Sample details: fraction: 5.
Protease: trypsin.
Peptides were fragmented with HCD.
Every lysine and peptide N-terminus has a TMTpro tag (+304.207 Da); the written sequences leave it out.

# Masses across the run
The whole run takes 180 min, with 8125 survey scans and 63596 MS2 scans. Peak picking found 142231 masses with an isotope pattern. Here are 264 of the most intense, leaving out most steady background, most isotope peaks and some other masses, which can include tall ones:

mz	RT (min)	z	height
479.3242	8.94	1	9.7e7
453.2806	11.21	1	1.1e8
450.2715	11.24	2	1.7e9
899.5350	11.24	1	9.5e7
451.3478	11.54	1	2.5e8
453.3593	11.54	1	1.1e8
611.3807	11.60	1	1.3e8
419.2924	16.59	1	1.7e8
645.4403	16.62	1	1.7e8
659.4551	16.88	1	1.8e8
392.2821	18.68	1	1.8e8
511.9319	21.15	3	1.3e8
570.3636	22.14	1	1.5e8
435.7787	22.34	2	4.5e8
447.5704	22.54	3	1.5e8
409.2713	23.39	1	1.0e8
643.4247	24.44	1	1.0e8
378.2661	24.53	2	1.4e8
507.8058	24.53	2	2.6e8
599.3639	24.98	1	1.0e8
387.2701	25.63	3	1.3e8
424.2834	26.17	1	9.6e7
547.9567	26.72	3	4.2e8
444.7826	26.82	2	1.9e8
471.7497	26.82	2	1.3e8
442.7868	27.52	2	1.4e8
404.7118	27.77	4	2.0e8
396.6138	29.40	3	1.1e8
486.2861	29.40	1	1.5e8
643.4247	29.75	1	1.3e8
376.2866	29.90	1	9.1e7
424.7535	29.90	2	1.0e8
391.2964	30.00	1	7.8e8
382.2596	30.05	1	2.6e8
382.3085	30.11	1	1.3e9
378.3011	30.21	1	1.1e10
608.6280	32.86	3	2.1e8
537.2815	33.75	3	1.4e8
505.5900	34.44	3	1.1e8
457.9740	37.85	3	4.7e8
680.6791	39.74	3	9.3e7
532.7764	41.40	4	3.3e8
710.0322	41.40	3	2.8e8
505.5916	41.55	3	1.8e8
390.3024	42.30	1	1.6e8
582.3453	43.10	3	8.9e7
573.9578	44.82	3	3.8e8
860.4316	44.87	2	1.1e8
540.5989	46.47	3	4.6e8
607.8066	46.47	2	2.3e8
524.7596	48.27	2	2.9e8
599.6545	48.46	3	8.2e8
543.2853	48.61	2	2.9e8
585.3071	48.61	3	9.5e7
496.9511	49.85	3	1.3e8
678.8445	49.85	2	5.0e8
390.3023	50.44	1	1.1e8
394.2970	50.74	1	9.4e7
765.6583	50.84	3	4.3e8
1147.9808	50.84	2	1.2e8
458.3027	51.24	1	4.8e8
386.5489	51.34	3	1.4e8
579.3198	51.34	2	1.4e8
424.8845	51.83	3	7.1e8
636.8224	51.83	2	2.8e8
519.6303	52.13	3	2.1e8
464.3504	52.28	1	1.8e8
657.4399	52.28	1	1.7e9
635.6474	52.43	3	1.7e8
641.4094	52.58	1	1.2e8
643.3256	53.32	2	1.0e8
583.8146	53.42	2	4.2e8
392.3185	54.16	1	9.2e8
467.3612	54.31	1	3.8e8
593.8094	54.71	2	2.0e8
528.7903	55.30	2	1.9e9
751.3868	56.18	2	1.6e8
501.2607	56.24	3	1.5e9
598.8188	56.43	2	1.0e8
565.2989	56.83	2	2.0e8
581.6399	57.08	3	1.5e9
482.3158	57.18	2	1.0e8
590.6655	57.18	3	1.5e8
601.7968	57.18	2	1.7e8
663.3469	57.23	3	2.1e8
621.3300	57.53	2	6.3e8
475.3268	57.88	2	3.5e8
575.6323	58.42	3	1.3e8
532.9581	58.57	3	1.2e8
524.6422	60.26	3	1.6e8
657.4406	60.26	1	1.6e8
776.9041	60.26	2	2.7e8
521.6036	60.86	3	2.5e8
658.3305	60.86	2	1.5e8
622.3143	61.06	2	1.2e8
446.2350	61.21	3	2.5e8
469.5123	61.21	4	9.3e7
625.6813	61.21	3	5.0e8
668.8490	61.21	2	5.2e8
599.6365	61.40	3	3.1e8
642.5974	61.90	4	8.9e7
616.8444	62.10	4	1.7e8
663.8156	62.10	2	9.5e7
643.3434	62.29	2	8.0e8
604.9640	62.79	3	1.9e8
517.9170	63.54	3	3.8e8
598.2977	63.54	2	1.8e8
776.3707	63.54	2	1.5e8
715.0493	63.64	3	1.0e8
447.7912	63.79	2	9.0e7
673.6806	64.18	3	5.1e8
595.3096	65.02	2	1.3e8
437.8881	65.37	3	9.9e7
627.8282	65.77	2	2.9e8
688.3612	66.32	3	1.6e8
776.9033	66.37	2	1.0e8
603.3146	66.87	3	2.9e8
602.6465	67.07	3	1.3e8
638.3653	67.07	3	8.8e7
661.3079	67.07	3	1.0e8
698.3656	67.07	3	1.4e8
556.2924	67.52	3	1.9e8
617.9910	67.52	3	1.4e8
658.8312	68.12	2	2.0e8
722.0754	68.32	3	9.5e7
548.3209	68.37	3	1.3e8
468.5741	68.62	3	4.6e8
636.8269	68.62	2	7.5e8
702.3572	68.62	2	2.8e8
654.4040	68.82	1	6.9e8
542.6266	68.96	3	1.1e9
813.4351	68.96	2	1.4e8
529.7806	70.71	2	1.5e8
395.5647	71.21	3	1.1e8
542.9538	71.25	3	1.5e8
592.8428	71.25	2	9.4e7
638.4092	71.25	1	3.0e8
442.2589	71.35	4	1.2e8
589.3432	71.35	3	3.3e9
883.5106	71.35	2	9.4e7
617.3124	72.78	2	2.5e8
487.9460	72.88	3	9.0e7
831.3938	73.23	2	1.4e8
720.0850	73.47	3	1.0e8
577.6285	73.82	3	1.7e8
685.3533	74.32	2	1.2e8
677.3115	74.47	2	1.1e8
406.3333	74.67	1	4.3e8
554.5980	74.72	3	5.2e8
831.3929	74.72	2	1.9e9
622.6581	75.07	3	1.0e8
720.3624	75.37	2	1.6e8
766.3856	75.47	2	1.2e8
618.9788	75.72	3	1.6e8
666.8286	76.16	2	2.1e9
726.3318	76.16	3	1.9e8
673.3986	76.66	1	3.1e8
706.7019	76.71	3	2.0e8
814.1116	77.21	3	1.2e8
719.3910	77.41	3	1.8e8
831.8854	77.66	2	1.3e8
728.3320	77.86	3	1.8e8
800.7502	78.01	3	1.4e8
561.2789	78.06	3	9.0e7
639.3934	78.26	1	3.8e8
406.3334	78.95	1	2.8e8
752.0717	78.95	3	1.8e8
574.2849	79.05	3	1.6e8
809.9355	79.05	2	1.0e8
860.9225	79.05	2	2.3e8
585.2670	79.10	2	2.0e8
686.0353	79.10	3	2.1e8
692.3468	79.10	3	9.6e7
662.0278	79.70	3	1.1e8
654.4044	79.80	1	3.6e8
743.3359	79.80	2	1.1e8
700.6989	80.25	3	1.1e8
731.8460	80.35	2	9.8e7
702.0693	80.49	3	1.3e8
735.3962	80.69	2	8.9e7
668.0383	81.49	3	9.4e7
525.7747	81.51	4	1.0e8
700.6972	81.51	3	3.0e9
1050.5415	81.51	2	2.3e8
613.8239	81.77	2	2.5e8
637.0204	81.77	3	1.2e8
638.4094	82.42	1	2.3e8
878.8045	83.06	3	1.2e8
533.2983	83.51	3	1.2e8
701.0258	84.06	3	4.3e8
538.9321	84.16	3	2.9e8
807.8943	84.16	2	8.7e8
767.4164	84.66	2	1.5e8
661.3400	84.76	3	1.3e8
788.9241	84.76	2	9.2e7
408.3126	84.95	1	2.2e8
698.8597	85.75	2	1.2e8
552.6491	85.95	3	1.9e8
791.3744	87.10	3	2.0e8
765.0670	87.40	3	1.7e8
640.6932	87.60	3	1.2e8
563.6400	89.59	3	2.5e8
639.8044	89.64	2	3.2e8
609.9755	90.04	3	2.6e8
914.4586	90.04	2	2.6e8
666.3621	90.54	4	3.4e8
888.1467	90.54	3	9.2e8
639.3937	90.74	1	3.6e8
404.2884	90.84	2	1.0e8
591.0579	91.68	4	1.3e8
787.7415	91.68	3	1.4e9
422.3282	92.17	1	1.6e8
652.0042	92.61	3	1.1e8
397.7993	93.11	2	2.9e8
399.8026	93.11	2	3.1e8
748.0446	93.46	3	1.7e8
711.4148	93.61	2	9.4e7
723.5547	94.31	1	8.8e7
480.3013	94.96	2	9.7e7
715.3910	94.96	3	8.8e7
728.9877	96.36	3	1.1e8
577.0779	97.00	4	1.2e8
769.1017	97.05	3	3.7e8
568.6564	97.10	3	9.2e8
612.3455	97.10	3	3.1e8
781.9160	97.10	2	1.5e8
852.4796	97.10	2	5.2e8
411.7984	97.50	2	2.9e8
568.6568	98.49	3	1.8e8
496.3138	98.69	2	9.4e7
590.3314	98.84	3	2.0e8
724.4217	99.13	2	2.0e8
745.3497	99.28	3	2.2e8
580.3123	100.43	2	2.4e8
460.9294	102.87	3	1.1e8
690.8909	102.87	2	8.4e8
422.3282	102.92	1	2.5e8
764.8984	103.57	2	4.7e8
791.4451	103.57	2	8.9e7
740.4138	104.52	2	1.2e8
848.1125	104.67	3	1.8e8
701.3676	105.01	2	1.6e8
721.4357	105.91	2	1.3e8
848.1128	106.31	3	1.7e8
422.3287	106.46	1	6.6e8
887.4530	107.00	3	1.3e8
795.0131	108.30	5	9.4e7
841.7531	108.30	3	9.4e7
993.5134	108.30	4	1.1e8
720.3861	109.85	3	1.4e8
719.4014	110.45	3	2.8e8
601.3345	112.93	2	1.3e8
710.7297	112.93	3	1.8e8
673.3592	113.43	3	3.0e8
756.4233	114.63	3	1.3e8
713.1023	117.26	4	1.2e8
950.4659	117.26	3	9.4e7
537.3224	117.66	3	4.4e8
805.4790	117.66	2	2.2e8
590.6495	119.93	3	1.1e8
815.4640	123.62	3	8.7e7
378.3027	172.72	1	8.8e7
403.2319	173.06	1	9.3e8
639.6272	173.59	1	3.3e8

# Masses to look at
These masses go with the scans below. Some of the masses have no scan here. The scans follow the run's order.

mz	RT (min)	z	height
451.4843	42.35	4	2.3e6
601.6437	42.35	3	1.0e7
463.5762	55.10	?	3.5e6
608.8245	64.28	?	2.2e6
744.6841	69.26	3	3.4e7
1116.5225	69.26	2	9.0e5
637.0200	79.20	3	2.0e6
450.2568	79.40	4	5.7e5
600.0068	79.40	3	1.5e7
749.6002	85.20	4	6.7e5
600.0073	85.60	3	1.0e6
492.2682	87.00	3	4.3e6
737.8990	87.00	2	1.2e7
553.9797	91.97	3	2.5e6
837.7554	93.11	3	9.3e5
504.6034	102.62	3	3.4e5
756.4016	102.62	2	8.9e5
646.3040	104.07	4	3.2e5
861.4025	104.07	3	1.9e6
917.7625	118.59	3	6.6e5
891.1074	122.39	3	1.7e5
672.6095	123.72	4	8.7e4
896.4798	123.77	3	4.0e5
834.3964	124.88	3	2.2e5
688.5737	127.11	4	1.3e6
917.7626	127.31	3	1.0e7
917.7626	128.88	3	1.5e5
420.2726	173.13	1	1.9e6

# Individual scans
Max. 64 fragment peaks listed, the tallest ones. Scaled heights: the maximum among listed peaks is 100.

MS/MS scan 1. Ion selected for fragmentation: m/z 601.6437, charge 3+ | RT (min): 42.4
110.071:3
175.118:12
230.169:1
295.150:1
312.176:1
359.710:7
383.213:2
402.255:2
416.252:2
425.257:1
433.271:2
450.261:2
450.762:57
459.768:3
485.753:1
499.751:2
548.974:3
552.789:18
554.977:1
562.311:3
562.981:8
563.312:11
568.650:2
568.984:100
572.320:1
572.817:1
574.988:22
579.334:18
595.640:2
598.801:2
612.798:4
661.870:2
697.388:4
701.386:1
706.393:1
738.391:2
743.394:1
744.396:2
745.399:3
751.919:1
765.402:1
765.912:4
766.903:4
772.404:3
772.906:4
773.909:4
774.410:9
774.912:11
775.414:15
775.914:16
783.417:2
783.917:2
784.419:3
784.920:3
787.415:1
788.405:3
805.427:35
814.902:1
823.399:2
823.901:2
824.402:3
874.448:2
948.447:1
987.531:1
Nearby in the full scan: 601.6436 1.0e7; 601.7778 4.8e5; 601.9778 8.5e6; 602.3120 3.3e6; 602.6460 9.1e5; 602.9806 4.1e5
Ions assigned:
| m/z | ion |
|---|---|
| 110.071 | immonium H |
| 175.118 | y(1) |
| 295.150 | y(2)-NH3 |
| 312.176 | y(2) |
| 359.710 | b(3)^2 |
| 383.213 | y(3) |
| 416.252 | b(4)^2 |
| 433.271 | b(1) |
| 450.762 | b(5)-H3PO4^2 |
| 499.751 | b(5)^2 |
| 562.311 | b(2) |
| 568.984 | precursor-H3PO4^3 |
| 572.320 | y(10)-H3PO4^2 |
| 572.817 | y(10)-H3PO4^2+i |
| 579.334 | y(5) |
| 595.640 | precursor-H2O^3 |
| 612.798 | b(7)^2 |
| 661.870 | b(9)-H3PO4^2 |
| 697.388 | b(10)-H3PO4^2 |
| 701.386 | b(3)-NH3 |
| 765.912 | b(11)-H3PO4^2 |
| 787.415 | y(7)-H2O |
| 788.405 | y(7)-NH3 |
| 805.427 | y(7) |
| 814.902 | b(11)^2 |
| 874.448 | y(8)-H3PO4 |
| 987.531 | y(9)-H3PO4 |
Possible peptides:
1) QERLS[Phospho]PEPVAHR (99%)

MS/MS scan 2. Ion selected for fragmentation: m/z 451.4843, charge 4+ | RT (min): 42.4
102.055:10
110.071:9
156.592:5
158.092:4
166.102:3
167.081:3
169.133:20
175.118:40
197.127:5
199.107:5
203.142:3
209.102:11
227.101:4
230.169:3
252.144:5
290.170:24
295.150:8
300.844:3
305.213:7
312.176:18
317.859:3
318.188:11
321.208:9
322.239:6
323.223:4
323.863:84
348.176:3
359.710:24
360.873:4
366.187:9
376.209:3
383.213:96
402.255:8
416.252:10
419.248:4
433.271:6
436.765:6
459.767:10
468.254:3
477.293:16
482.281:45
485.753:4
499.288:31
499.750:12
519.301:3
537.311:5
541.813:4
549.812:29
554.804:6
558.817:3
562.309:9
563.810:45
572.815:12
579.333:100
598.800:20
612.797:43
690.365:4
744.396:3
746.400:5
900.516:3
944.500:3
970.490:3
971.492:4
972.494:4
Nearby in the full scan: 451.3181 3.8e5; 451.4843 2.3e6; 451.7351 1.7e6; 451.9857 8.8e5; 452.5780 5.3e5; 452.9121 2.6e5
The same neutral mass as scan 1, at another charge and at about the same time. Recurring here: scan 1's b(3)^2, b(4)^2, b(5)^2, b(7)^2, y(1), y(2), y(3) and y(5).
Ions assigned:
| m/z | ion |
|---|---|
| 102.055 | immonium E |
| 110.071 | immonium H |
| 156.592 | y(2)^2 |
| 158.092 | y(1)-NH3 |
| 169.133 | internal-PV-CO |
| 175.118 | y(1) |
| 197.127 | internal-PV |
| 199.107 | internal-PE-CO |
| 209.102 | internal-AH |
| 227.101 | internal-PE |
| 290.170 | y(5)^2 |
| 295.150 | y(2)-NH3 |
| 305.213 | cleaved tag |
| 312.176 | y(2) |
| 359.710 | b(3)^2 |
| 366.187 | y(3)-NH3 |
| 383.213 | y(3) |
| 416.252 | b(4)^2 |
| 433.271 | b(1) |
| 482.281 | y(4) |
| 499.288 | b(6)-H3PO4^2 |
| 499.750 | b(5)^2 |
| 562.309 | b(2) |
| 563.810 | b(7)-H3PO4^2 |
| 579.333 | y(5) |
| 612.797 | b(7)^2 |
| 690.365 | y(6)-H2O |
| 900.516 | b(5)-H3PO4 |
Possible peptides:
1) QERLS[Phospho]PEPVAHR (80%)

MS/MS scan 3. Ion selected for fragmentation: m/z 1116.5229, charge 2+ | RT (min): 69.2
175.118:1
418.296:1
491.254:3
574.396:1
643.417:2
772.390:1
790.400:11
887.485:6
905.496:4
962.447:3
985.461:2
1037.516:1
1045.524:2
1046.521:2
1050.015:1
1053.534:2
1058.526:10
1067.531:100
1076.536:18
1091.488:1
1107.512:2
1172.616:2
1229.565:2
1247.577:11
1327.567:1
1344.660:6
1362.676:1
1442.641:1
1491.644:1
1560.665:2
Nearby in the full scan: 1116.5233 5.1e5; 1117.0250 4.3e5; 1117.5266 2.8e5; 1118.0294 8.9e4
Ions assigned:
| m/z | ion |
|---|---|
| 175.118 | y(1) |
| 418.296 | b(1) |
| 491.254 | y(4) |
| 574.396 | b(2) |
| 643.417 | b(3)-H3PO4 |
| 772.390 | y(7)-H2O |
| 790.400 | y(7) |
| 887.485 | b(5)-H3PO4 |
| 962.447 | y(9) |
| 985.461 | b(5) |
| 1067.531 | precursor-H3PO4^2 |
| 1091.488 | y(10) |
| 1107.512 | precursor-H2O^2 |
| 1172.616 | b(8)-H3PO4 |
| 1229.565 | y(12)-H2O |
| 1247.577 | y(12) |
| 1344.660 | b(10)-H3PO4 |
| 1442.641 | b(10) |
| 1491.644 | y(14) |
| 1560.665 | y(15)-H3PO4 |
Possible peptides:
1) LRS[Phospho]EDGVEGDLGETQSR (99%)

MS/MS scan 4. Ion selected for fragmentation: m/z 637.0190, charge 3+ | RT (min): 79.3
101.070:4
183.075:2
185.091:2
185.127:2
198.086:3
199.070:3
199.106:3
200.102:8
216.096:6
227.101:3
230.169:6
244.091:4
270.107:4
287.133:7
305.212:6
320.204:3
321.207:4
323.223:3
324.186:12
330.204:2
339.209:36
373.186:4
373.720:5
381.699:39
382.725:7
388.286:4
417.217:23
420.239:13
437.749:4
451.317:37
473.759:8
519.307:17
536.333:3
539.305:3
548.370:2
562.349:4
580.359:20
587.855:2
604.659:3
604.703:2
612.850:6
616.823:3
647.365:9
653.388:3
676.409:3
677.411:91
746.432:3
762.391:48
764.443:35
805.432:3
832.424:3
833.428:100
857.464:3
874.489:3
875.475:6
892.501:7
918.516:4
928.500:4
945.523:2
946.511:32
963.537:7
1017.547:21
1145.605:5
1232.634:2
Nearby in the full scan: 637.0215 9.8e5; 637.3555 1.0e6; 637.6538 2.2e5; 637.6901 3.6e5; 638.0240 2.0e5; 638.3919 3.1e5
Ions assigned:
| m/z | ion |
|---|---|
| 101.070 | immonium Q |
| 185.091 | internal-SP |
| 185.127 | internal-AI |
| 198.086 | internal-QS-H2O |
| 199.106 | internal-PE-CO |
| 200.102 | internal-AQ |
| 216.096 | internal-QS |
| 227.101 | internal-PE |
| 244.091 | internal-QD |
| 287.133 | internal-AQS |
| 305.212 | cleaved tag |
| 330.204 | y(3)-H2O^2 |
| 339.209 | y(3)^2 |
| 373.720 | y(4)-H2O^2 |
| 382.725 | y(4)^2 |
| 420.239 | b(1) |
| 437.749 | y(5)-H2O^2 |
| 451.317 | y(1) |
| 473.759 | y(6)-NH3^2 |
| 519.307 | b(2) |
| 562.349 | y(2)-H2O |
| 580.359 | y(2) |
| 647.365 | b(3) |
| 677.411 | y(3) |
| 746.432 | y(4)-H2O |
| 762.391 | b(4) |
| 764.443 | y(4) |
| 805.432 | a(5) |
| 833.428 | b(5) |
| 874.489 | y(5)-H2O |
| 875.475 | y(5)-NH3 |
| 892.501 | y(5) |
| 918.516 | a(6) |
| 928.500 | b(6)-H2O |
| 945.523 | y(6)-H2O |
| 946.511 | b(6) |
| 963.537 | y(6) |
| 1017.547 | b(7) |
| 1145.605 | b(8) |
| 1232.634 | b(9) |
Possible peptides:
1) DVQDAIAQSPEK (99%)

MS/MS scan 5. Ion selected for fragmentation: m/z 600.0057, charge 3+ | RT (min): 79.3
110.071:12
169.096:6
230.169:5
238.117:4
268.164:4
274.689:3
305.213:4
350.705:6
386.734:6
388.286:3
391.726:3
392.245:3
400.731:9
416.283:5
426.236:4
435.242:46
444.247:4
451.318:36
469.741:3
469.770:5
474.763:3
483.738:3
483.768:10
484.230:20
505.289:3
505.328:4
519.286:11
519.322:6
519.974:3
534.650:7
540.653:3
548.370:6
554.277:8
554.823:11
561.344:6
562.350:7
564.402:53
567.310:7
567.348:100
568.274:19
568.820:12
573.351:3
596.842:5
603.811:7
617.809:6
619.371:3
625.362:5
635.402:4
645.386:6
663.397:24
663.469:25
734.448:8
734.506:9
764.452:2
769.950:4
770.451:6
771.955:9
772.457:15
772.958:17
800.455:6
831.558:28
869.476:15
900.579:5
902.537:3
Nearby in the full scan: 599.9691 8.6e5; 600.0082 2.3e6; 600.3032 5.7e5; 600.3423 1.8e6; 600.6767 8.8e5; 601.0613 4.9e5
Ions assigned:
| m/z | ion |
|---|---|
| 110.071 | immonium H |
| 169.096 | internal-PA |
| 268.164 | internal-PAV |
| 305.213 | cleaved tag |
| 391.726 | b(5)-H2O^2 |
| 392.245 | b(1) |
| 400.731 | b(5)^2 |
| 416.283 | y(5)^2 |
| 435.242 | b(6)-H3PO4^2 |
| 451.318 | y(1) |
| 483.768 | b(7)-H3PO4^2 |
| 484.230 | b(6)^2 |
| 505.328 | b(2) |
| 519.286 | b(8)-H3PO4^2 |
| 519.322 | y(7)-H3PO4^2 |
| 562.350 | b(3) |
| 564.402 | y(2) |
| 567.348 | precursor-H3PO4^3 |
| 568.274 | b(8)^2 |
| 568.820 | b(9)-H3PO4^2 |
| 617.809 | b(9)^2 |
| 625.362 | b(10)-H3PO4^2 |
| 635.402 | a(4) |
| 645.386 | b(4)-H2O |
| 663.397 | b(4) |
| 663.469 | y(3) |
| 734.506 | y(4) |
| 772.457 | a(5) |
| 800.455 | b(5) |
| 831.558 | y(5) |
| 869.476 | b(6)-H3PO4 |
| 900.579 | y(6)-H3PO4 |
Possible peptides:
1) SLGTHS[Phospho]PAVLK (99%)

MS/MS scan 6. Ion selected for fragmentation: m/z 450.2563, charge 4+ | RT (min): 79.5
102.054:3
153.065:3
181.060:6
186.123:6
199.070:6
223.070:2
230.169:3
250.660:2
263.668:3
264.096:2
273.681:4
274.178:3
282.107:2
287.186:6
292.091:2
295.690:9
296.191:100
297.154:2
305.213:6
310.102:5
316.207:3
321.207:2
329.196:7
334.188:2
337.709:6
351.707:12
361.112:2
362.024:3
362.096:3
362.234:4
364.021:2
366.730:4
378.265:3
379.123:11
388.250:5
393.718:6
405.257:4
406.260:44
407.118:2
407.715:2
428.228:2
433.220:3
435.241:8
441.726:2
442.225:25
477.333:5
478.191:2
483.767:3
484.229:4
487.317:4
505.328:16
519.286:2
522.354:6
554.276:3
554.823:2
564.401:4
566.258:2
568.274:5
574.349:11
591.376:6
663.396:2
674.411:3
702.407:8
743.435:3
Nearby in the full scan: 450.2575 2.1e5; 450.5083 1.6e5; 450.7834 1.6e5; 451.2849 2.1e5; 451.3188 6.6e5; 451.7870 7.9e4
The same neutral mass as scan 5, at another charge and at about the same time. Recurring here: that scan's b(2), b(4), b(6)^2, b(8)^2 and y(2).
Ions assigned:
| m/z | ion |
|---|---|
| 305.213 | cleaved tag |
| 435.241 | b(6)-H3PO4^2 |
| 477.333 | a(2) |
| 483.767 | b(7)-H3PO4^2 |
| 484.229 | b(6)^2 |
| 487.317 | b(2)-H2O |
| 505.328 | b(2) |
| 519.286 | b(8)-H3PO4^2 |
| 564.401 | y(2) |
| 568.274 | b(8)^2 |
| 663.396 | b(4) |
Possible peptides:
1) SLGTHS[Phospho]PAVLK (75%)

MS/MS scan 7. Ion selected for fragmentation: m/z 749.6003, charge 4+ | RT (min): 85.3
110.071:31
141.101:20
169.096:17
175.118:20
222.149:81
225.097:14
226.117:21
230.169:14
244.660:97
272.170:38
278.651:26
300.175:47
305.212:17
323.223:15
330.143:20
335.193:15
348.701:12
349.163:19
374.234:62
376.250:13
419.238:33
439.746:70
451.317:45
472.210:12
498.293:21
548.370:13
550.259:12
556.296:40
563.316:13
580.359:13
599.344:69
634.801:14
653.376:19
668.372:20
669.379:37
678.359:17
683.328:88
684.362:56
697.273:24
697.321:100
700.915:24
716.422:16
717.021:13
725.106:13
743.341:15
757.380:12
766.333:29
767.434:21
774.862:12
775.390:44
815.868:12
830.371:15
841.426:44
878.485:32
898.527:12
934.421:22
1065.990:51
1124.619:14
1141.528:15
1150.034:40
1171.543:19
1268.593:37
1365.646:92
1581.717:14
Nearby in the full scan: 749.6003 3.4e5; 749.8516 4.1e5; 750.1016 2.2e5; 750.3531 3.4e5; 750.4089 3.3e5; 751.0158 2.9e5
Ions assigned:
| m/z | ion |
|---|---|
| 110.071 | immonium H |
| 141.101 | internal-PA-CO |
| 169.096 | internal-PA |
| 175.118 | y(1) |
| 225.097 | internal-SH |
| 226.117 | internal-PQ |
| 272.170 | y(2) |
| 278.651 | y(4)^2 |
| 305.212 | cleaved tag |
| 335.193 | y(5)^2 |
| 419.238 | y(3) |
| 472.210 | b(1) |
| 550.259 | internal-PDLSH |
| 556.296 | y(4) |
| 599.344 | b(3)-H3PO4 |
| 634.801 | y(11)^2 |
| 669.379 | y(5) |
| 683.328 | y(12)^2 |
| 697.321 | b(3) |
| 725.106 | precursor-H3PO4^4 |
| 767.434 | b(5)-H3PO4 |
| 815.868 | b(12)^2 |
| 841.426 | y(7) |
| 1065.990 | y(19)^2 |
| 1141.528 | y(21)-NH3^2 |
| 1150.034 | y(21)^2 |
| 1171.543 | y(10) |
| 1268.593 | y(11) |
| 1365.646 | y(12) |
| 1581.717 | y(14) |
Possible peptides:
1) S[Phospho]PQPAPDLSHSEPPSNEGDIHFPR (99%)

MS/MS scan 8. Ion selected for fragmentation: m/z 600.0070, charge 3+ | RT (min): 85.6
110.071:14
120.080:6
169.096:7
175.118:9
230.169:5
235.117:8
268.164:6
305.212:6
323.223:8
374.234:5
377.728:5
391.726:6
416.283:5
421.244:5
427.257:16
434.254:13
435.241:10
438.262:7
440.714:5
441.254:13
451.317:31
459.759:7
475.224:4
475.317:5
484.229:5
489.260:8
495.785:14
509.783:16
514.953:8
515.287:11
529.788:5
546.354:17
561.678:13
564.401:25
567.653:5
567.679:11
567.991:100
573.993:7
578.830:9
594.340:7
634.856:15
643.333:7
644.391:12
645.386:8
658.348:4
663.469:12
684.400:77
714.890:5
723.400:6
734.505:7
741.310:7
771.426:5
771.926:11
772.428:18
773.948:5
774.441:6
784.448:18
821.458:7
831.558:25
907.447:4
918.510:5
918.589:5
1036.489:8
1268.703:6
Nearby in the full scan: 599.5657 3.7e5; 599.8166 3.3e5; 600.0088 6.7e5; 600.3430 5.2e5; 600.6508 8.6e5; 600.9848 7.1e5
The same precursor as scan 5, but 6 min later. A modification may sit on another residue here, which would move the fragments between the two sites. The peaks in common include scan 5's b(6)^2, y(1), y(2), y(3), y(4), y(5) and y(5)^2.
Ions assigned:
| m/z | ion |
|---|---|
| 110.071 | immonium H |
| 268.164 | internal-PAV |
| 305.212 | cleaved tag |
| 391.726 | b(5)-H3PO4^2 |
| 416.283 | y(5)^2 |
| 435.241 | b(6)-H3PO4^2 |
| 440.714 | b(5)^2 |
| 451.317 | y(1) |
| 475.224 | b(6)-H2O^2 |
| 484.229 | b(6)^2 |
| 564.401 | y(2) |
| 645.386 | b(4)-H3PO4 |
| 663.469 | y(3) |
| 734.505 | y(4) |
| 831.558 | y(5) |
| 918.589 | y(6) |
Possible peptides:
1) S[Phospho]LGTHSPAVLK (65%)
2) SLGT[Phospho]HSPAVLK (30%)
Positional isomers that this scan does not fully resolve.

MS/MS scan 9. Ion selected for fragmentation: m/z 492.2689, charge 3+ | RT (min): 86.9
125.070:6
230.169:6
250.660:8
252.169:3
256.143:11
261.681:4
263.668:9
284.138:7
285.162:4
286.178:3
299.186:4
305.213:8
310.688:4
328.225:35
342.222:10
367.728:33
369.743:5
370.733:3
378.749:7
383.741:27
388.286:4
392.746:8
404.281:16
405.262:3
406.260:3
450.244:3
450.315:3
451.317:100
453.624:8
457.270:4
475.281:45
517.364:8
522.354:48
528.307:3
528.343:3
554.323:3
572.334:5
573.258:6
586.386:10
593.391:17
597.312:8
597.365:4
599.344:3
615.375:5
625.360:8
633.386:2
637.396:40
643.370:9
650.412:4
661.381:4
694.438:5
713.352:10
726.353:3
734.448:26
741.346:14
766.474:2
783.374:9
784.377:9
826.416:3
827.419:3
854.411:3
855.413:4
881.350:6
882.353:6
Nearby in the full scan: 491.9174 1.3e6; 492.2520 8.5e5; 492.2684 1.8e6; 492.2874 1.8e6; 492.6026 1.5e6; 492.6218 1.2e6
Ions assigned:
| m/z | ion |
|---|---|
| 256.143 | internal-PW-CO |
| 284.138 | internal-PW |
| 305.213 | cleaved tag |
| 310.688 | y(2)-NH3^2 |
| 367.728 | y(3)^2 |
| 406.260 | b(1) |
| 451.317 | y(1) |
| 475.281 | b(2)-H3PO4 |
| 572.334 | b(3)-H3PO4 |
| 573.258 | b(2) |
| 637.396 | y(2) |
| 643.370 | b(4)-H3PO4 |
| 713.352 | a(4) |
| 734.448 | y(3) |
| 741.346 | b(4) |
Possible peptides:
1) TS[Phospho]PAPWK (99%)

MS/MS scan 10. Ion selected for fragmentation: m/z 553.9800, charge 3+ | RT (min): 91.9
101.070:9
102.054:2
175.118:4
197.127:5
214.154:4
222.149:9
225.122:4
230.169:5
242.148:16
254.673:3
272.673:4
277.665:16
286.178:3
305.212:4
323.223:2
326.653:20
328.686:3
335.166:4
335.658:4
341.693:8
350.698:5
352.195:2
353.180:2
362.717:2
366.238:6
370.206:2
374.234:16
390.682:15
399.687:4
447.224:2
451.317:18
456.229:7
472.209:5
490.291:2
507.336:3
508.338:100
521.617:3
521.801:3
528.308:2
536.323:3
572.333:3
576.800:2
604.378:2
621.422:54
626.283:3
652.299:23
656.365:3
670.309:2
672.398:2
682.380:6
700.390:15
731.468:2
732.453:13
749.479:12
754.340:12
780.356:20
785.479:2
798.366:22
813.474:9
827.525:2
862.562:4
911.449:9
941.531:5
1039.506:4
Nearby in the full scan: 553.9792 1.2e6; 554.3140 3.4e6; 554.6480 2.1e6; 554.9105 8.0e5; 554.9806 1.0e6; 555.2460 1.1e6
Ions assigned:
| m/z | ion |
|---|---|
| 101.070 | immonium Q |
| 214.154 | internal-QL-CO |
| 242.148 | internal-QL |
| 254.673 | y(2)^2 |
| 305.212 | cleaved tag |
| 370.206 | internal-QLQ |
| 451.317 | y(1) |
| 472.209 | b(1) |
| 508.338 | y(2) |
| 572.333 | b(3)-H3PO4 |
| 621.422 | y(3) |
| 652.299 | b(3)-H2O |
| 670.309 | b(3) |
| 700.390 | b(4)-H3PO4 |
| 731.468 | y(4)-H2O |
| 732.453 | y(4)-NH3 |
| 749.479 | y(4) |
| 780.356 | b(4)-H2O |
| 798.366 | b(4) |
| 813.474 | b(5)-H3PO4 |
| 862.562 | y(5) |
| 911.449 | b(5) |
| 941.531 | b(6)-H3PO4 |
| 1039.506 | b(6) |
Possible peptides:
1) S[Phospho]PTQLQLGK (99%)

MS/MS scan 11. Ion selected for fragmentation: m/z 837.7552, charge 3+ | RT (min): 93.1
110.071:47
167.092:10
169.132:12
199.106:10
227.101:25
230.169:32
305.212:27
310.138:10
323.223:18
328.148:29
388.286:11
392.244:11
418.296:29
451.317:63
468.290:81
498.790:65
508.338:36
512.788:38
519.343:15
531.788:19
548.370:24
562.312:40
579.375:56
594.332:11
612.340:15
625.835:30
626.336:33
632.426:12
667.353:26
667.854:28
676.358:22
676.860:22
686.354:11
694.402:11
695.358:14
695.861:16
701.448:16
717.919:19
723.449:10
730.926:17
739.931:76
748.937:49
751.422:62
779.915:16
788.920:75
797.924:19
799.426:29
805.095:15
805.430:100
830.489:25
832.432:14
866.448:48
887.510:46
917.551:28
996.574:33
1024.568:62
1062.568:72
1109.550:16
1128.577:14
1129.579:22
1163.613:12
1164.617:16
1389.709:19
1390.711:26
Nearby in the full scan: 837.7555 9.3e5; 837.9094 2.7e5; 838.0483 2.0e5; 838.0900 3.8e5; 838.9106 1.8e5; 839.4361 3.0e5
Ions assigned:
| m/z | ion |
|---|---|
| 110.071 | immonium H |
| 199.106 | internal-TP |
| 227.101 | internal-PE |
| 305.212 | cleaved tag |
| 310.138 | internal-PET-H2O |
| 328.148 | internal-PET |
| 418.296 | b(1) |
| 451.317 | y(1) |
| 508.338 | y(2) |
| 512.788 | b(7)-H3PO4^2 |
| 519.343 | b(2) |
| 531.788 | y(8)^2 |
| 579.375 | y(3) |
| 625.835 | b(9)-H3PO4^2 |
| 626.336 | b(9)-H3PO4^2+i |
| 632.426 | b(3) |
| 676.358 | b(10)-H3PO4^2 |
| 676.860 | b(10)-H3PO4^2+i |
| 686.354 | y(11)-H2O^2 |
| 694.402 | y(4) |
| 695.358 | y(11)^2 |
| 695.861 | y(11)^2+i |
| 701.448 | b(4)-H3PO4 |
| 751.422 | y(5) |
| 799.426 | b(4) |
| 805.095 | precursor-H3PO4^3 |
| 830.489 | b(5)-H3PO4 |
| 866.448 | y(6) |
| 887.510 | b(6)-H3PO4 |
| 1024.568 | b(7)-H3PO4 |
| 1062.568 | y(8) |
| 1163.613 | y(9) |
| 1164.617 | y(9)+i |
| 1389.709 | y(11) |
| 1390.711 | y(11)+i |
Possible peptides:
1) LTLS[Phospho]EGHPETPVDGDAGK (99%)

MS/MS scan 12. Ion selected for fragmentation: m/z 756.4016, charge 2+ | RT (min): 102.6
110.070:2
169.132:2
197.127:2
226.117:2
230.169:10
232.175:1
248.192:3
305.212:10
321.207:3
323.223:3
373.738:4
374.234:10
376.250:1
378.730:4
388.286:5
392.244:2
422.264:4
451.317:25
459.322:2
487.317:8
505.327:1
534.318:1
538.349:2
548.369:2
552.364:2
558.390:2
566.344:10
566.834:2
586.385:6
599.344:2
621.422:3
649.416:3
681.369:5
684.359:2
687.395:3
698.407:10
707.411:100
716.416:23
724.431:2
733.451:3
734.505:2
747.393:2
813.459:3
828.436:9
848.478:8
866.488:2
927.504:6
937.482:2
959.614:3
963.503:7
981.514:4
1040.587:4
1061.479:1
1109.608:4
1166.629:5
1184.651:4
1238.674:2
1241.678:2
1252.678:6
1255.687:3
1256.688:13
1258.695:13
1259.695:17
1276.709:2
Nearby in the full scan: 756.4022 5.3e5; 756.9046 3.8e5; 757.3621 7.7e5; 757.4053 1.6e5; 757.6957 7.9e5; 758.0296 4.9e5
Ions assigned:
| m/z | ion |
|---|---|
| 305.212 | cleaved tag |
| 451.317 | y(1) |
| 487.317 | b(2)-H3PO4 |
| 566.344 | y(2) |
| 586.385 | b(3)-H3PO4 |
| 681.369 | y(3) |
| 684.359 | b(3) |
| 707.411 | precursor-H3PO4^2 |
| 733.451 | b(4)-H3PO4 |
| 747.393 | precursor-H2O^2 |
| 828.436 | y(4) |
| 848.478 | b(5)-H3PO4 |
| 927.504 | y(5) |
| 963.503 | b(6)-H3PO4 |
| 1040.587 | y(6) |
| 1061.479 | b(6) |
Possible peptides:
1) S[Phospho]IVFDDK (98%)

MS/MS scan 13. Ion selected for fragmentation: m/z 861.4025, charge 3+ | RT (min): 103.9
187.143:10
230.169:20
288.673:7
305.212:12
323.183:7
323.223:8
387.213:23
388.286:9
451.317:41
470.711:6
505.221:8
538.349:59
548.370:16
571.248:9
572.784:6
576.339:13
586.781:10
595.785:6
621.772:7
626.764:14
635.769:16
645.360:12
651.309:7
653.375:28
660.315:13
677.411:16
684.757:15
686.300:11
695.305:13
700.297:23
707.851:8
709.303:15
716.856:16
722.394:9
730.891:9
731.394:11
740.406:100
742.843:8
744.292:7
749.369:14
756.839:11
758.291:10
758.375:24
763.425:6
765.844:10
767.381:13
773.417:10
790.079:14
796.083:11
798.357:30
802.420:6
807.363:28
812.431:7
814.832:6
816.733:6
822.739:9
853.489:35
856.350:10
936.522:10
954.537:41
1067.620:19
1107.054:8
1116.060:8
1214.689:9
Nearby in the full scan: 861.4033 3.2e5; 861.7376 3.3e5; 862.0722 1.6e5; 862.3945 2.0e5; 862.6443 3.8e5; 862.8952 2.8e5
Ions assigned:
| m/z | ion |
|---|---|
| 288.673 | b(2)^2 |
| 305.212 | cleaved tag |
| 323.183 | b(3)-H3PO4^2 |
| 387.213 | b(4)-H3PO4^2 |
| 451.317 | y(1) |
| 470.711 | b(5)-H3PO4^2 |
| 538.349 | y(2) |
| 571.248 | b(7)-H3PO4^2 |
| 576.339 | b(2) |
| 635.769 | b(8)-H3PO4^2 |
| 645.360 | b(3)-H3PO4 |
| 653.375 | y(3) |
| 684.757 | b(8)^2 |
| 709.303 | b(9)-H3PO4^2 |
| 722.394 | y(4)-H2O |
| 740.406 | y(4) |
| 758.291 | b(9)^2 |
| 765.844 | b(10)-H3PO4^2 |
| 773.417 | b(4)-H3PO4 |
| 814.832 | b(10)^2 |
| 853.489 | y(5) |
| 856.350 | b(11)-H2O^2 |
| 936.522 | y(6)-H2O |
| 954.537 | y(6) |
| 1067.620 | y(7) |
| 1214.689 | y(8) |
Possible peptides:
1) RDS[Phospho]QS[Phospho]SNEFLTISDSK (95%)
2) RDS[Phospho]QSS[Phospho]NEFLTISDSK (5%)
Positional isomers that this scan does not fully resolve.

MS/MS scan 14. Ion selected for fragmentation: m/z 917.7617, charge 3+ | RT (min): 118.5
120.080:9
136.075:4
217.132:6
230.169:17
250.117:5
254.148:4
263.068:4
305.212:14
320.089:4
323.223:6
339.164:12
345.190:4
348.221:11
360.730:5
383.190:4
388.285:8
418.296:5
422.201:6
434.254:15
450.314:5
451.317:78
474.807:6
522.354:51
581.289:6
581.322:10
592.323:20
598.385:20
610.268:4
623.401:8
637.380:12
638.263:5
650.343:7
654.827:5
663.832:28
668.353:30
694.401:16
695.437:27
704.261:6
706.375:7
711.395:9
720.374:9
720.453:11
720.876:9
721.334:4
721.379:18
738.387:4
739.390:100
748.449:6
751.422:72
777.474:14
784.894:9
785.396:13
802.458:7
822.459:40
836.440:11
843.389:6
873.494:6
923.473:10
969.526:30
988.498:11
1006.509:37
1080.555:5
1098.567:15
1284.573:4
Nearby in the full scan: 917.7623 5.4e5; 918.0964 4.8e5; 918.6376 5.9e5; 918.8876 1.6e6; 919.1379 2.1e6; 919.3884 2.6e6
Ions assigned:
| m/z | ion |
|---|---|
| 120.080 | immonium F |
| 305.212 | cleaved tag |
| 434.254 | b(1) |
| 451.317 | y(1) |
| 522.354 | y(2) |
| 581.322 | b(2) |
| 637.380 | y(3) |
| 650.343 | b(3)-H2O |
| 668.353 | b(3) |
| 694.401 | y(4) |
| 711.395 | a(4) |
| 721.379 | b(4)-H2O |
| 739.390 | b(4) |
| 751.422 | y(5) |
| 822.459 | y(6) |
| 836.440 | b(5) |
| 923.473 | b(6) |
| 969.526 | y(7) |
| 1006.509 | b(7)-H3PO4 |
| 1080.555 | y(8)-H2O |
| 1098.567 | y(8) |
| 1284.573 | b(9)-H3PO4 |
Possible peptides:
1) EFSAPST[Phospho]PT[Phospho]GTLEFAGGDAK (60%)
2) EFSAPST[Phospho]PTGT[Phospho]LEFAGGDAK (30%)
Positional isomers that this scan does not fully resolve.

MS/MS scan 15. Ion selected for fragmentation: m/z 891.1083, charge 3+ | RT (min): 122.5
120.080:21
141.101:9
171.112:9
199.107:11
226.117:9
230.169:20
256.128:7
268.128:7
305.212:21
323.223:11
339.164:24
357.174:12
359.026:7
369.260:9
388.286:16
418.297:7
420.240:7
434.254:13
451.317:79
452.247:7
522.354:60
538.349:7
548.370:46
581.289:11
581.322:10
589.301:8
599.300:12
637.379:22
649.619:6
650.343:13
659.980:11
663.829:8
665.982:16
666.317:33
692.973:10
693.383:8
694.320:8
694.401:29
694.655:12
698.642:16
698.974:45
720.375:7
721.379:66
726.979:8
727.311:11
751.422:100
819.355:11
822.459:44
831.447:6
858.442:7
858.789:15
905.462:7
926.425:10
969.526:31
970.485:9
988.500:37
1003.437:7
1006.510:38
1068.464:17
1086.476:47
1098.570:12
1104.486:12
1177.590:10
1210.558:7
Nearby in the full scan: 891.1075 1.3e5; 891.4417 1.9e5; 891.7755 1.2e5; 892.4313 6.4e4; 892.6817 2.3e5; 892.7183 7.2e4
Ions assigned:
| m/z | ion |
|---|---|
| 120.080 | immonium F |
| 171.112 | internal-TP-CO |
| 199.107 | internal-TP |
| 256.128 | internal-APS |
| 305.212 | cleaved tag |
| 357.174 | internal-APST |
| 434.254 | b(1) |
| 451.317 | y(1) |
| 522.354 | y(2) |
| 581.322 | b(2) |
| 599.300 | internal-PTGTLE |
| 637.379 | y(3) |
| 650.343 | b(3)-H3PO4 |
| 694.401 | y(4) |
| 721.379 | b(4)-H3PO4 |
| 751.422 | y(5) |
| 819.355 | b(4) |
| 822.459 | y(6) |
| 858.442 | precursor-H3PO4^3 |
| 905.462 | b(6)-H3PO4 |
| 969.526 | y(7) |
| 1003.437 | b(6) |
| 1006.510 | b(7)-H3PO4 |
| 1086.476 | b(7)-H2O |
| 1098.570 | y(8) |
| 1104.486 | b(7) |
Possible peptides:
1) EFS[Phospho]APSTPTGTLEFAGGDAK (98%)

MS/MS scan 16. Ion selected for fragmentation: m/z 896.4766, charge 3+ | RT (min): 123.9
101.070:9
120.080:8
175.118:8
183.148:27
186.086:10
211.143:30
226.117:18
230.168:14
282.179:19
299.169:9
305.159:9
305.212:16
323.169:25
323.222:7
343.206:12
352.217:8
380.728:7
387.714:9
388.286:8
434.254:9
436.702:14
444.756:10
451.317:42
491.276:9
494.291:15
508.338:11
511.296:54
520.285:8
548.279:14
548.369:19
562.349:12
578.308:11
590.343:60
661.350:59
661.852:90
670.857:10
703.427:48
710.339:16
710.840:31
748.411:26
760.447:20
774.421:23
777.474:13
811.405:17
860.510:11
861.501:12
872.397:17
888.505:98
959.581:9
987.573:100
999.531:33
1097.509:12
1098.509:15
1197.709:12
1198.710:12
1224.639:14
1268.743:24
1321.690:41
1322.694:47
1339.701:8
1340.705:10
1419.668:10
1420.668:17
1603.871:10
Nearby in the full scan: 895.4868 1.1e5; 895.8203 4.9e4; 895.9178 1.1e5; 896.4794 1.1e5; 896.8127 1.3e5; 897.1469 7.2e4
Ions assigned:
| m/z | ion |
|---|---|
| 101.070 | immonium Q |
| 175.118 | y(1) |
| 183.148 | internal-PL-CO |
| 186.086 | internal-GQ |
| 211.143 | internal-PL |
| 226.117 | internal-PQ |
| 282.179 | internal-PLA |
| 299.169 | internal-LGQ |
| 305.212 | cleaved tag |
| 323.169 | internal-PPQ |
| 343.206 | y(3) |
| 387.714 | y(8)-H3PO4^2 |
| 434.254 | b(1) |
| 436.702 | y(8)^2 |
| 491.276 | b(2) |
| 511.296 | y(5) |
| 548.279 | internal-PPQPGA |
| 562.349 | a(3) |
| 590.343 | b(3) |
| 661.350 | y(14)-H3PO4^2 |
| 661.852 | y(14)-H3PO4^2+i |
| 703.427 | b(4) |
| 710.339 | y(14)^2 |
| 760.447 | b(5) |
| 774.421 | y(8)-H3PO4 |
| 860.510 | a(6) |
| 872.397 | y(8) |
| 888.505 | b(6) |
| 959.581 | a(7) |
| 987.573 | b(7) |
| 999.531 | y(11)-H3PO4 |
| 1097.509 | y(11) |
| 1098.509 | y(11)+i |
| 1197.709 | b(9) |
| 1198.710 | b(9)+i |
| 1224.639 | y(13)-H3PO4 |
| 1268.743 | b(10) |
| 1321.690 | y(14)-H3PO4 |
| 1322.694 | y(14)-H3PO4+i |
| 1419.668 | y(14) |
| 1420.668 | y(14)+i |
Possible peptides:
1) EGVLGQVPLAPPQPGAPPS[Phospho]PAPAR (98%)

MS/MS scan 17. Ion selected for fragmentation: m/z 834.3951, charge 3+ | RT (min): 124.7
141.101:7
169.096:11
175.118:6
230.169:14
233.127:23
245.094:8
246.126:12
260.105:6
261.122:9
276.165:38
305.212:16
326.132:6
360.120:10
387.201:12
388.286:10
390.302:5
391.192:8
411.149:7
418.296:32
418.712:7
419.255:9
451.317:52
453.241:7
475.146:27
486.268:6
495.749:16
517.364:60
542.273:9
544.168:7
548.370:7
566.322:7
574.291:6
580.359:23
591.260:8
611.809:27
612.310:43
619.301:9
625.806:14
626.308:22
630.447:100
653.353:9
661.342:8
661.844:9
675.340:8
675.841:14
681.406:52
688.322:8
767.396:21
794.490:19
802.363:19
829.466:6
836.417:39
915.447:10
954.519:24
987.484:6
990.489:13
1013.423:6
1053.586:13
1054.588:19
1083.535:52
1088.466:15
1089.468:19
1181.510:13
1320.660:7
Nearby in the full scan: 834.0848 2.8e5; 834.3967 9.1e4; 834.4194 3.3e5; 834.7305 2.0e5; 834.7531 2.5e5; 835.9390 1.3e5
Ions assigned:
| m/z | ion |
|---|---|
| 175.118 | y(1) |
| 276.165 | y(2) |
| 305.212 | cleaved tag |
| 360.120 | internal-PM[Oxidation]D |
| 390.302 | a(1) |
| 391.192 | y(3) |
| 418.296 | b(1) |
| 475.146 | internal-PM[Oxidation]DD |
| 517.364 | b(2) |
| 542.273 | y(10)-H3PO4^2 |
| 591.260 | y(10)^2 |
| 619.301 | y(5) |
| 630.447 | b(3) |
| 688.322 | y(6)-H3PO4 |
| 802.363 | y(7)-H3PO4 |
| 915.447 | y(8)-H3PO4 |
| 1013.423 | y(8) |
| 1083.535 | y(10)-H3PO4 |
| 1181.510 | y(10) |
| 1320.660 | b(9) |
Possible peptides:
1) LVLPM[Oxidation]DDSEPALNS[Phospho]LDDTR (99%)

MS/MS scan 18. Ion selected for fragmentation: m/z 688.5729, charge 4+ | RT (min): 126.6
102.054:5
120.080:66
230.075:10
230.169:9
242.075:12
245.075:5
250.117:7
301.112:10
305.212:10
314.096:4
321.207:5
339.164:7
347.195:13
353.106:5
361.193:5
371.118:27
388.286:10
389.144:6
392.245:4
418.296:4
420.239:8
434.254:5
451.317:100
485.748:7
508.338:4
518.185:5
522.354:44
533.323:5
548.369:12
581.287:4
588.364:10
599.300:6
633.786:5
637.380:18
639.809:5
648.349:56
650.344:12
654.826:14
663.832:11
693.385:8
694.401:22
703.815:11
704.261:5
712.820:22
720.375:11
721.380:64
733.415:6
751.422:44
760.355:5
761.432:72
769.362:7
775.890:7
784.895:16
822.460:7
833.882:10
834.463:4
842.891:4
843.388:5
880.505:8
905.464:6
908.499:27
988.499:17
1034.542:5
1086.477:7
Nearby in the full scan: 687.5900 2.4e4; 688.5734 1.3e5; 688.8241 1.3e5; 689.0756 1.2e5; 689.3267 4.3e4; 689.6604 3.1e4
Relative to scan 15, this peptide measures about 79.96 Da heavier. Recurring here: scan 15's b(1), y(1), y(2), y(3), y(4), y(5) and y(6).
Ions assigned:
| m/z | ion |
|---|---|
| 102.054 | immonium E |
| 120.080 | immonium F |
| 230.075 | internal-GGD |
| 301.112 | internal-AGGD |
| 305.212 | cleaved tag |
| 434.254 | b(1) |
| 451.317 | y(1) |
| 522.354 | y(2) |
| 599.300 | internal-PTGTLE |
| 637.380 | y(3) |
| 650.344 | b(3)-H3PO4 |
| 694.401 | y(4) |
| 721.380 | b(4)-H3PO4 |
| 733.415 | y(5)-H2O |
| 751.422 | y(5) |
| 822.460 | y(6) |
| 905.464 | b(6)-H3PO4 |
| 1086.477 | b(7)-H3PO4 |
Possible peptides:
1) EFS[Phospho]APST[Phospho]PTGTLEFAGGDAK (80%)
2) EFS[Phospho]APSTPT[Phospho]GTLEFAGGDAK (5%)
3) EFS[Phospho]APSTPTGT[Phospho]LEFAGGDAK (5%)
4) EFS[Phospho]APS[Phospho]TPTGTLEFAGGDAK (5%)
Positional isomers that this scan does not fully resolve.

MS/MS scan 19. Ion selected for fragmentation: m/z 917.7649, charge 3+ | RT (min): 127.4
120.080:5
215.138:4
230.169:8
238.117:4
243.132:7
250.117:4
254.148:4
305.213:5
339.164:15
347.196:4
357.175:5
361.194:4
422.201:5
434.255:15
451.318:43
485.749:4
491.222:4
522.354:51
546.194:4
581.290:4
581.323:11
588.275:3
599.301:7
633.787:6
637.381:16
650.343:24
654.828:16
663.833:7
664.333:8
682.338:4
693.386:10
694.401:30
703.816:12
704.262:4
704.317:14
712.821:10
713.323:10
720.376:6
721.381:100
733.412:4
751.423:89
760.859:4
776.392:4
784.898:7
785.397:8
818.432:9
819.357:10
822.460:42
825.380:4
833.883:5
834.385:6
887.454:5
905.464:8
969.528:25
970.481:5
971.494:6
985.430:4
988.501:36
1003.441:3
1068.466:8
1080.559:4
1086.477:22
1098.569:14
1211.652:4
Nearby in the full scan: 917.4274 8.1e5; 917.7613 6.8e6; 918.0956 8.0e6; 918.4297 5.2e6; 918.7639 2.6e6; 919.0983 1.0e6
Against scan 15, the neutral mass is about 79.97 Da heavier. Shared peaks include that scan's y(1), y(2), y(3), y(4), y(5), y(6), y(7) and y(8).
Ions assigned:
| m/z | ion |
|---|---|
| 120.080 | immonium F |
| 215.138 | internal-TL |
| 243.132 | internal-LE |
| 305.213 | cleaved tag |
| 357.175 | internal-PTGT |
| 434.255 | b(1) |
| 451.318 | y(1) |
| 522.354 | y(2) |
| 581.323 | b(2) |
| 599.301 | internal-PTGTLE |
| 637.381 | y(3) |
| 650.343 | b(3)-H3PO4 |
| 694.401 | y(4) |
| 721.381 | b(4)-H3PO4 |
| 733.412 | y(5)-H2O |
| 751.423 | y(5) |
| 818.432 | b(5)-H3PO4 |
| 819.357 | b(4) |
| 822.460 | y(6) |
| 905.464 | b(6)-H3PO4 |
| 969.528 | y(7) |
| 985.430 | b(6)-H2O |
| 1003.441 | b(6) |
| 1080.559 | y(8)-H2O |
| 1086.477 | b(7)-H3PO4 |
| 1098.569 | y(8) |
| 1211.652 | y(9) |
Possible peptides:
1) EFS[Phospho]APST[Phospho]PTGTLEFAGGDAK (90%)
2) EFS[Phospho]APSTPT[Phospho]GTLEFAGGDAK (5%)
Positional isomers that this scan does not fully resolve.

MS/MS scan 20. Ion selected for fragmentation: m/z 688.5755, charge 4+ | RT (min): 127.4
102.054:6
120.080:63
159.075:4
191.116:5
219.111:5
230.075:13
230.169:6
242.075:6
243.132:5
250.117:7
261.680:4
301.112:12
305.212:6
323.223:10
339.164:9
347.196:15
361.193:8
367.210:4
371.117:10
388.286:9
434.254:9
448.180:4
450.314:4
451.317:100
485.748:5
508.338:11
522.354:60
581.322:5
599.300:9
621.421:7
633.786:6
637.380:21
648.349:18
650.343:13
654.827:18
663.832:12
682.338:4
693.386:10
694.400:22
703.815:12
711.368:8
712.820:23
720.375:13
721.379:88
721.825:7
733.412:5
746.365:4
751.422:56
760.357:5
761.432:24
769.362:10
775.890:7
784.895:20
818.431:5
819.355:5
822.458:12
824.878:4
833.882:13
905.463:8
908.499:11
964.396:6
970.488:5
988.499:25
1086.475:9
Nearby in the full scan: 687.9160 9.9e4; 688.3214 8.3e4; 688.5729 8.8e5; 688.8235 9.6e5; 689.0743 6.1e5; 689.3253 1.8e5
Same neutral mass as scan 19, at another charge and at about the same time. Shared peaks include that scan's b(2), b(4), y(1), y(2), y(3), y(4), y(5) and y(6).
Ions assigned:
| m/z | ion |
|---|---|
| 102.054 | immonium E |
| 120.080 | immonium F |
| 159.075 | internal-TG |
| 191.116 | internal-FA-CO |
| 219.111 | internal-FA |
| 230.075 | internal-GGD |
| 243.132 | internal-LE |
| 261.680 | y(2)^2 |
| 301.112 | internal-AGGD |
| 305.212 | cleaved tag |
| 367.210 | y(5)-H2O^2 |
| 434.254 | b(1) |
| 451.317 | y(1) |
| 522.354 | y(2) |
| 581.322 | b(2) |
| 599.300 | internal-PTGTLE |
| 637.380 | y(3) |
| 650.343 | b(3)-H3PO4 |
| 694.400 | y(4) |
| 721.379 | b(4)-H3PO4 |
| 733.412 | y(5)-H2O |
| 751.422 | y(5) |
| 818.431 | b(5)-H3PO4 |
| 819.355 | b(4) |
| 822.458 | y(6) |
| 905.463 | b(6)-H3PO4 |
| 1086.475 | b(7)-H3PO4 |
Possible peptides:
1) EFS[Phospho]APST[Phospho]PTGTLEFAGGDAK (80%)
2) EFS[Phospho]APSTPT[Phospho]GTLEFAGGDAK (5%)
Positional isomers that this scan does not fully resolve.

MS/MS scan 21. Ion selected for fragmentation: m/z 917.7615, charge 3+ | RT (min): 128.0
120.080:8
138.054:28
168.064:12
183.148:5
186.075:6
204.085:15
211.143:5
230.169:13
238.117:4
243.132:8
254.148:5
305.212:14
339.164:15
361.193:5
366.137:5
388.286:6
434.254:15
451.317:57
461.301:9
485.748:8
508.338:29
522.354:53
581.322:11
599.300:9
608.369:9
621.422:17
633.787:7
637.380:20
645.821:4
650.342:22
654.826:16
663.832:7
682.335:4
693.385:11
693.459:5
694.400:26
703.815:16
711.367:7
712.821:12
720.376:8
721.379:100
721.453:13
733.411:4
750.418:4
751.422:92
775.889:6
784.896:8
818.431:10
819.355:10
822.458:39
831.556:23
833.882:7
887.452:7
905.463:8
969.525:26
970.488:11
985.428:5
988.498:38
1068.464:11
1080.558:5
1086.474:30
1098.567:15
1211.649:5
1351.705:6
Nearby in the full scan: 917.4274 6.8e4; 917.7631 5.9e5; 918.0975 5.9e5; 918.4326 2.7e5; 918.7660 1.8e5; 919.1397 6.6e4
Same precursor as scan 19. The peaks in common include that scan's y(2), y(3), y(4), y(5), y(6), y(7), y(8) and y(9).
Ions assigned:
| m/z | ion |
|---|---|
| 120.080 | immonium F |
| 243.132 | internal-LE |
| 305.212 | cleaved tag |
| 434.254 | b(1) |
| 451.317 | y(1) |
| 522.354 | y(2) |
| 581.322 | b(2) |
| 599.300 | internal-PTGTLE |
| 637.380 | y(3) |
| 650.342 | b(3)-H3PO4 |
| 694.400 | y(4) |
| 721.379 | b(4)-H3PO4 |
| 733.411 | y(5)-H2O |
| 751.422 | y(5) |
| 818.431 | b(5)-H3PO4 |
| 819.355 | b(4) |
| 822.458 | y(6) |
| 905.463 | b(6)-H3PO4 |
| 969.525 | y(7) |
| 985.428 | b(6)-H2O |
| 1080.558 | y(8)-H2O |
| 1086.474 | b(7)-H3PO4 |
| 1098.567 | y(8) |
| 1211.649 | y(9) |
| 1351.705 | y(11)-H2O |
Possible peptides:
1) EFS[Phospho]APST[Phospho]PTGTLEFAGGDAK (80%)
2) EFS[Phospho]APS[Phospho]TPTGTLEFAGGDAK (5%)
3) EFS[Phospho]APSTPTGT[Phospho]LEFAGGDAK (5%)
4) EFS[Phospho]APSTPT[Phospho]GTLEFAGGDAK (5%)
Positional isomers that this scan does not fully resolve.

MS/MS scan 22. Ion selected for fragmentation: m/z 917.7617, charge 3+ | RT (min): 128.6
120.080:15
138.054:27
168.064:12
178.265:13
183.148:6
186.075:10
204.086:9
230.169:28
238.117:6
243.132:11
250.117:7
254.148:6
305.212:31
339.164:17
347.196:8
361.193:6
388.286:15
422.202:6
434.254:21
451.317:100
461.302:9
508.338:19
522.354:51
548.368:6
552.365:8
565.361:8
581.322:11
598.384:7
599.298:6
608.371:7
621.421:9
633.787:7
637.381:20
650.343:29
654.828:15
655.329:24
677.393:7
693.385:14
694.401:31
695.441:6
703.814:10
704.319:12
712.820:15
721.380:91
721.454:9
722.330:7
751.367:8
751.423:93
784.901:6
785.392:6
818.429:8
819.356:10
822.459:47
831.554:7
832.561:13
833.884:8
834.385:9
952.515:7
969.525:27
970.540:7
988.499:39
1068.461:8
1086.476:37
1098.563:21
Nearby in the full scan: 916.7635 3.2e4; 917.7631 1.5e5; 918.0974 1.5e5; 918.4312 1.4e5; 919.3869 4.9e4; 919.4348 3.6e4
Same precursor as scan 19. Shared peaks include scan 19's y(1), y(2), y(3), y(4), y(5), y(6), y(7) and y(8).
Ions assigned:
| m/z | ion |
|---|---|
| 120.080 | immonium F |
| 243.132 | internal-LE |
| 305.212 | cleaved tag |
| 434.254 | b(1) |
| 451.317 | y(1) |
| 522.354 | y(2) |
| 581.322 | b(2) |
| 599.298 | internal-PTGTLE |
| 637.381 | y(3) |
| 650.343 | b(3)-H3PO4 |
| 694.401 | y(4) |
| 721.380 | b(4)-H3PO4 |
| 751.423 | y(5) |
| 818.429 | b(5)-H3PO4 |
| 819.356 | b(4) |
| 822.459 | y(6) |
| 969.525 | y(7) |
| 1086.476 | b(7)-H3PO4 |
| 1098.563 | y(8) |
Possible peptides:
1) EFS[Phospho]APST[Phospho]PTGTLEFAGGDAK (60%)
2) EFS[Phospho]APS[Phospho]TPTGTLEFAGGDAK (35%)
Positional isomers that this scan does not fully resolve.

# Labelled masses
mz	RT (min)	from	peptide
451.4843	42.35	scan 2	QERLS[Phospho]PEPVAHR (uncertain)
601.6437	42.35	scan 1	QERLS[Phospho]PEPVAHR
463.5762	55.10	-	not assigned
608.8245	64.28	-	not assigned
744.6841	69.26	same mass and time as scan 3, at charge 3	LRS[Phospho]EDGVEGDLGETQSR
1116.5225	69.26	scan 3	LRS[Phospho]EDGVEGDLGETQSR
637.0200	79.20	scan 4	DVQDAIAQSPEK
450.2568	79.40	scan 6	SLGTHS[Phospho]PAVLK (uncertain)
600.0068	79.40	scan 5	SLGTHS[Phospho]PAVLK
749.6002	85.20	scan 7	S[Phospho]PQPAPDLSHSEPPSNEGDIHFPR
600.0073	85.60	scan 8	S[Phospho]LGTHSPAVLK (site uncertain)
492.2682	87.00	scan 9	TS[Phospho]PAPWK
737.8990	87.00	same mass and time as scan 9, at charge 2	TS[Phospho]PAPWK
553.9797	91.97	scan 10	S[Phospho]PTQLQLGK
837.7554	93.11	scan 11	LTLS[Phospho]EGHPETPVDGDAGK
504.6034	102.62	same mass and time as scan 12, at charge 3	S[Phospho]IVFDDK
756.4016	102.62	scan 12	S[Phospho]IVFDDK
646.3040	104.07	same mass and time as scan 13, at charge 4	RDS[Phospho]QS[Phospho]SNEFLTISDSK (site uncertain)
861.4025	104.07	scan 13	RDS[Phospho]QS[Phospho]SNEFLTISDSK (site uncertain)
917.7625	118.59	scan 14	EFSAPST[Phospho]PT[Phospho]GTLEFAGGDAK (site uncertain)
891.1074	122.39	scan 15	EFS[Phospho]APSTPTGTLEFAGGDAK
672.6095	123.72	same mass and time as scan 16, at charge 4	EGVLGQVPLAPPQPGAPPS[Phospho]PAPAR
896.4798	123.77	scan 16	EGVLGQVPLAPPQPGAPPS[Phospho]PAPAR
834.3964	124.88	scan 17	LVLPM[Oxidation]DDSEPALNS[Phospho]LDDTR
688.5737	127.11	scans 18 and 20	EFS[Phospho]APST[Phospho]PTGTLEFAGGDAK (site uncertain)
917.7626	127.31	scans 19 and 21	EFS[Phospho]APST[Phospho]PTGTLEFAGGDAK (site uncertain)
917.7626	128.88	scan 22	EFS[Phospho]APST[Phospho]PTGTLEFAGGDAK (site uncertain)
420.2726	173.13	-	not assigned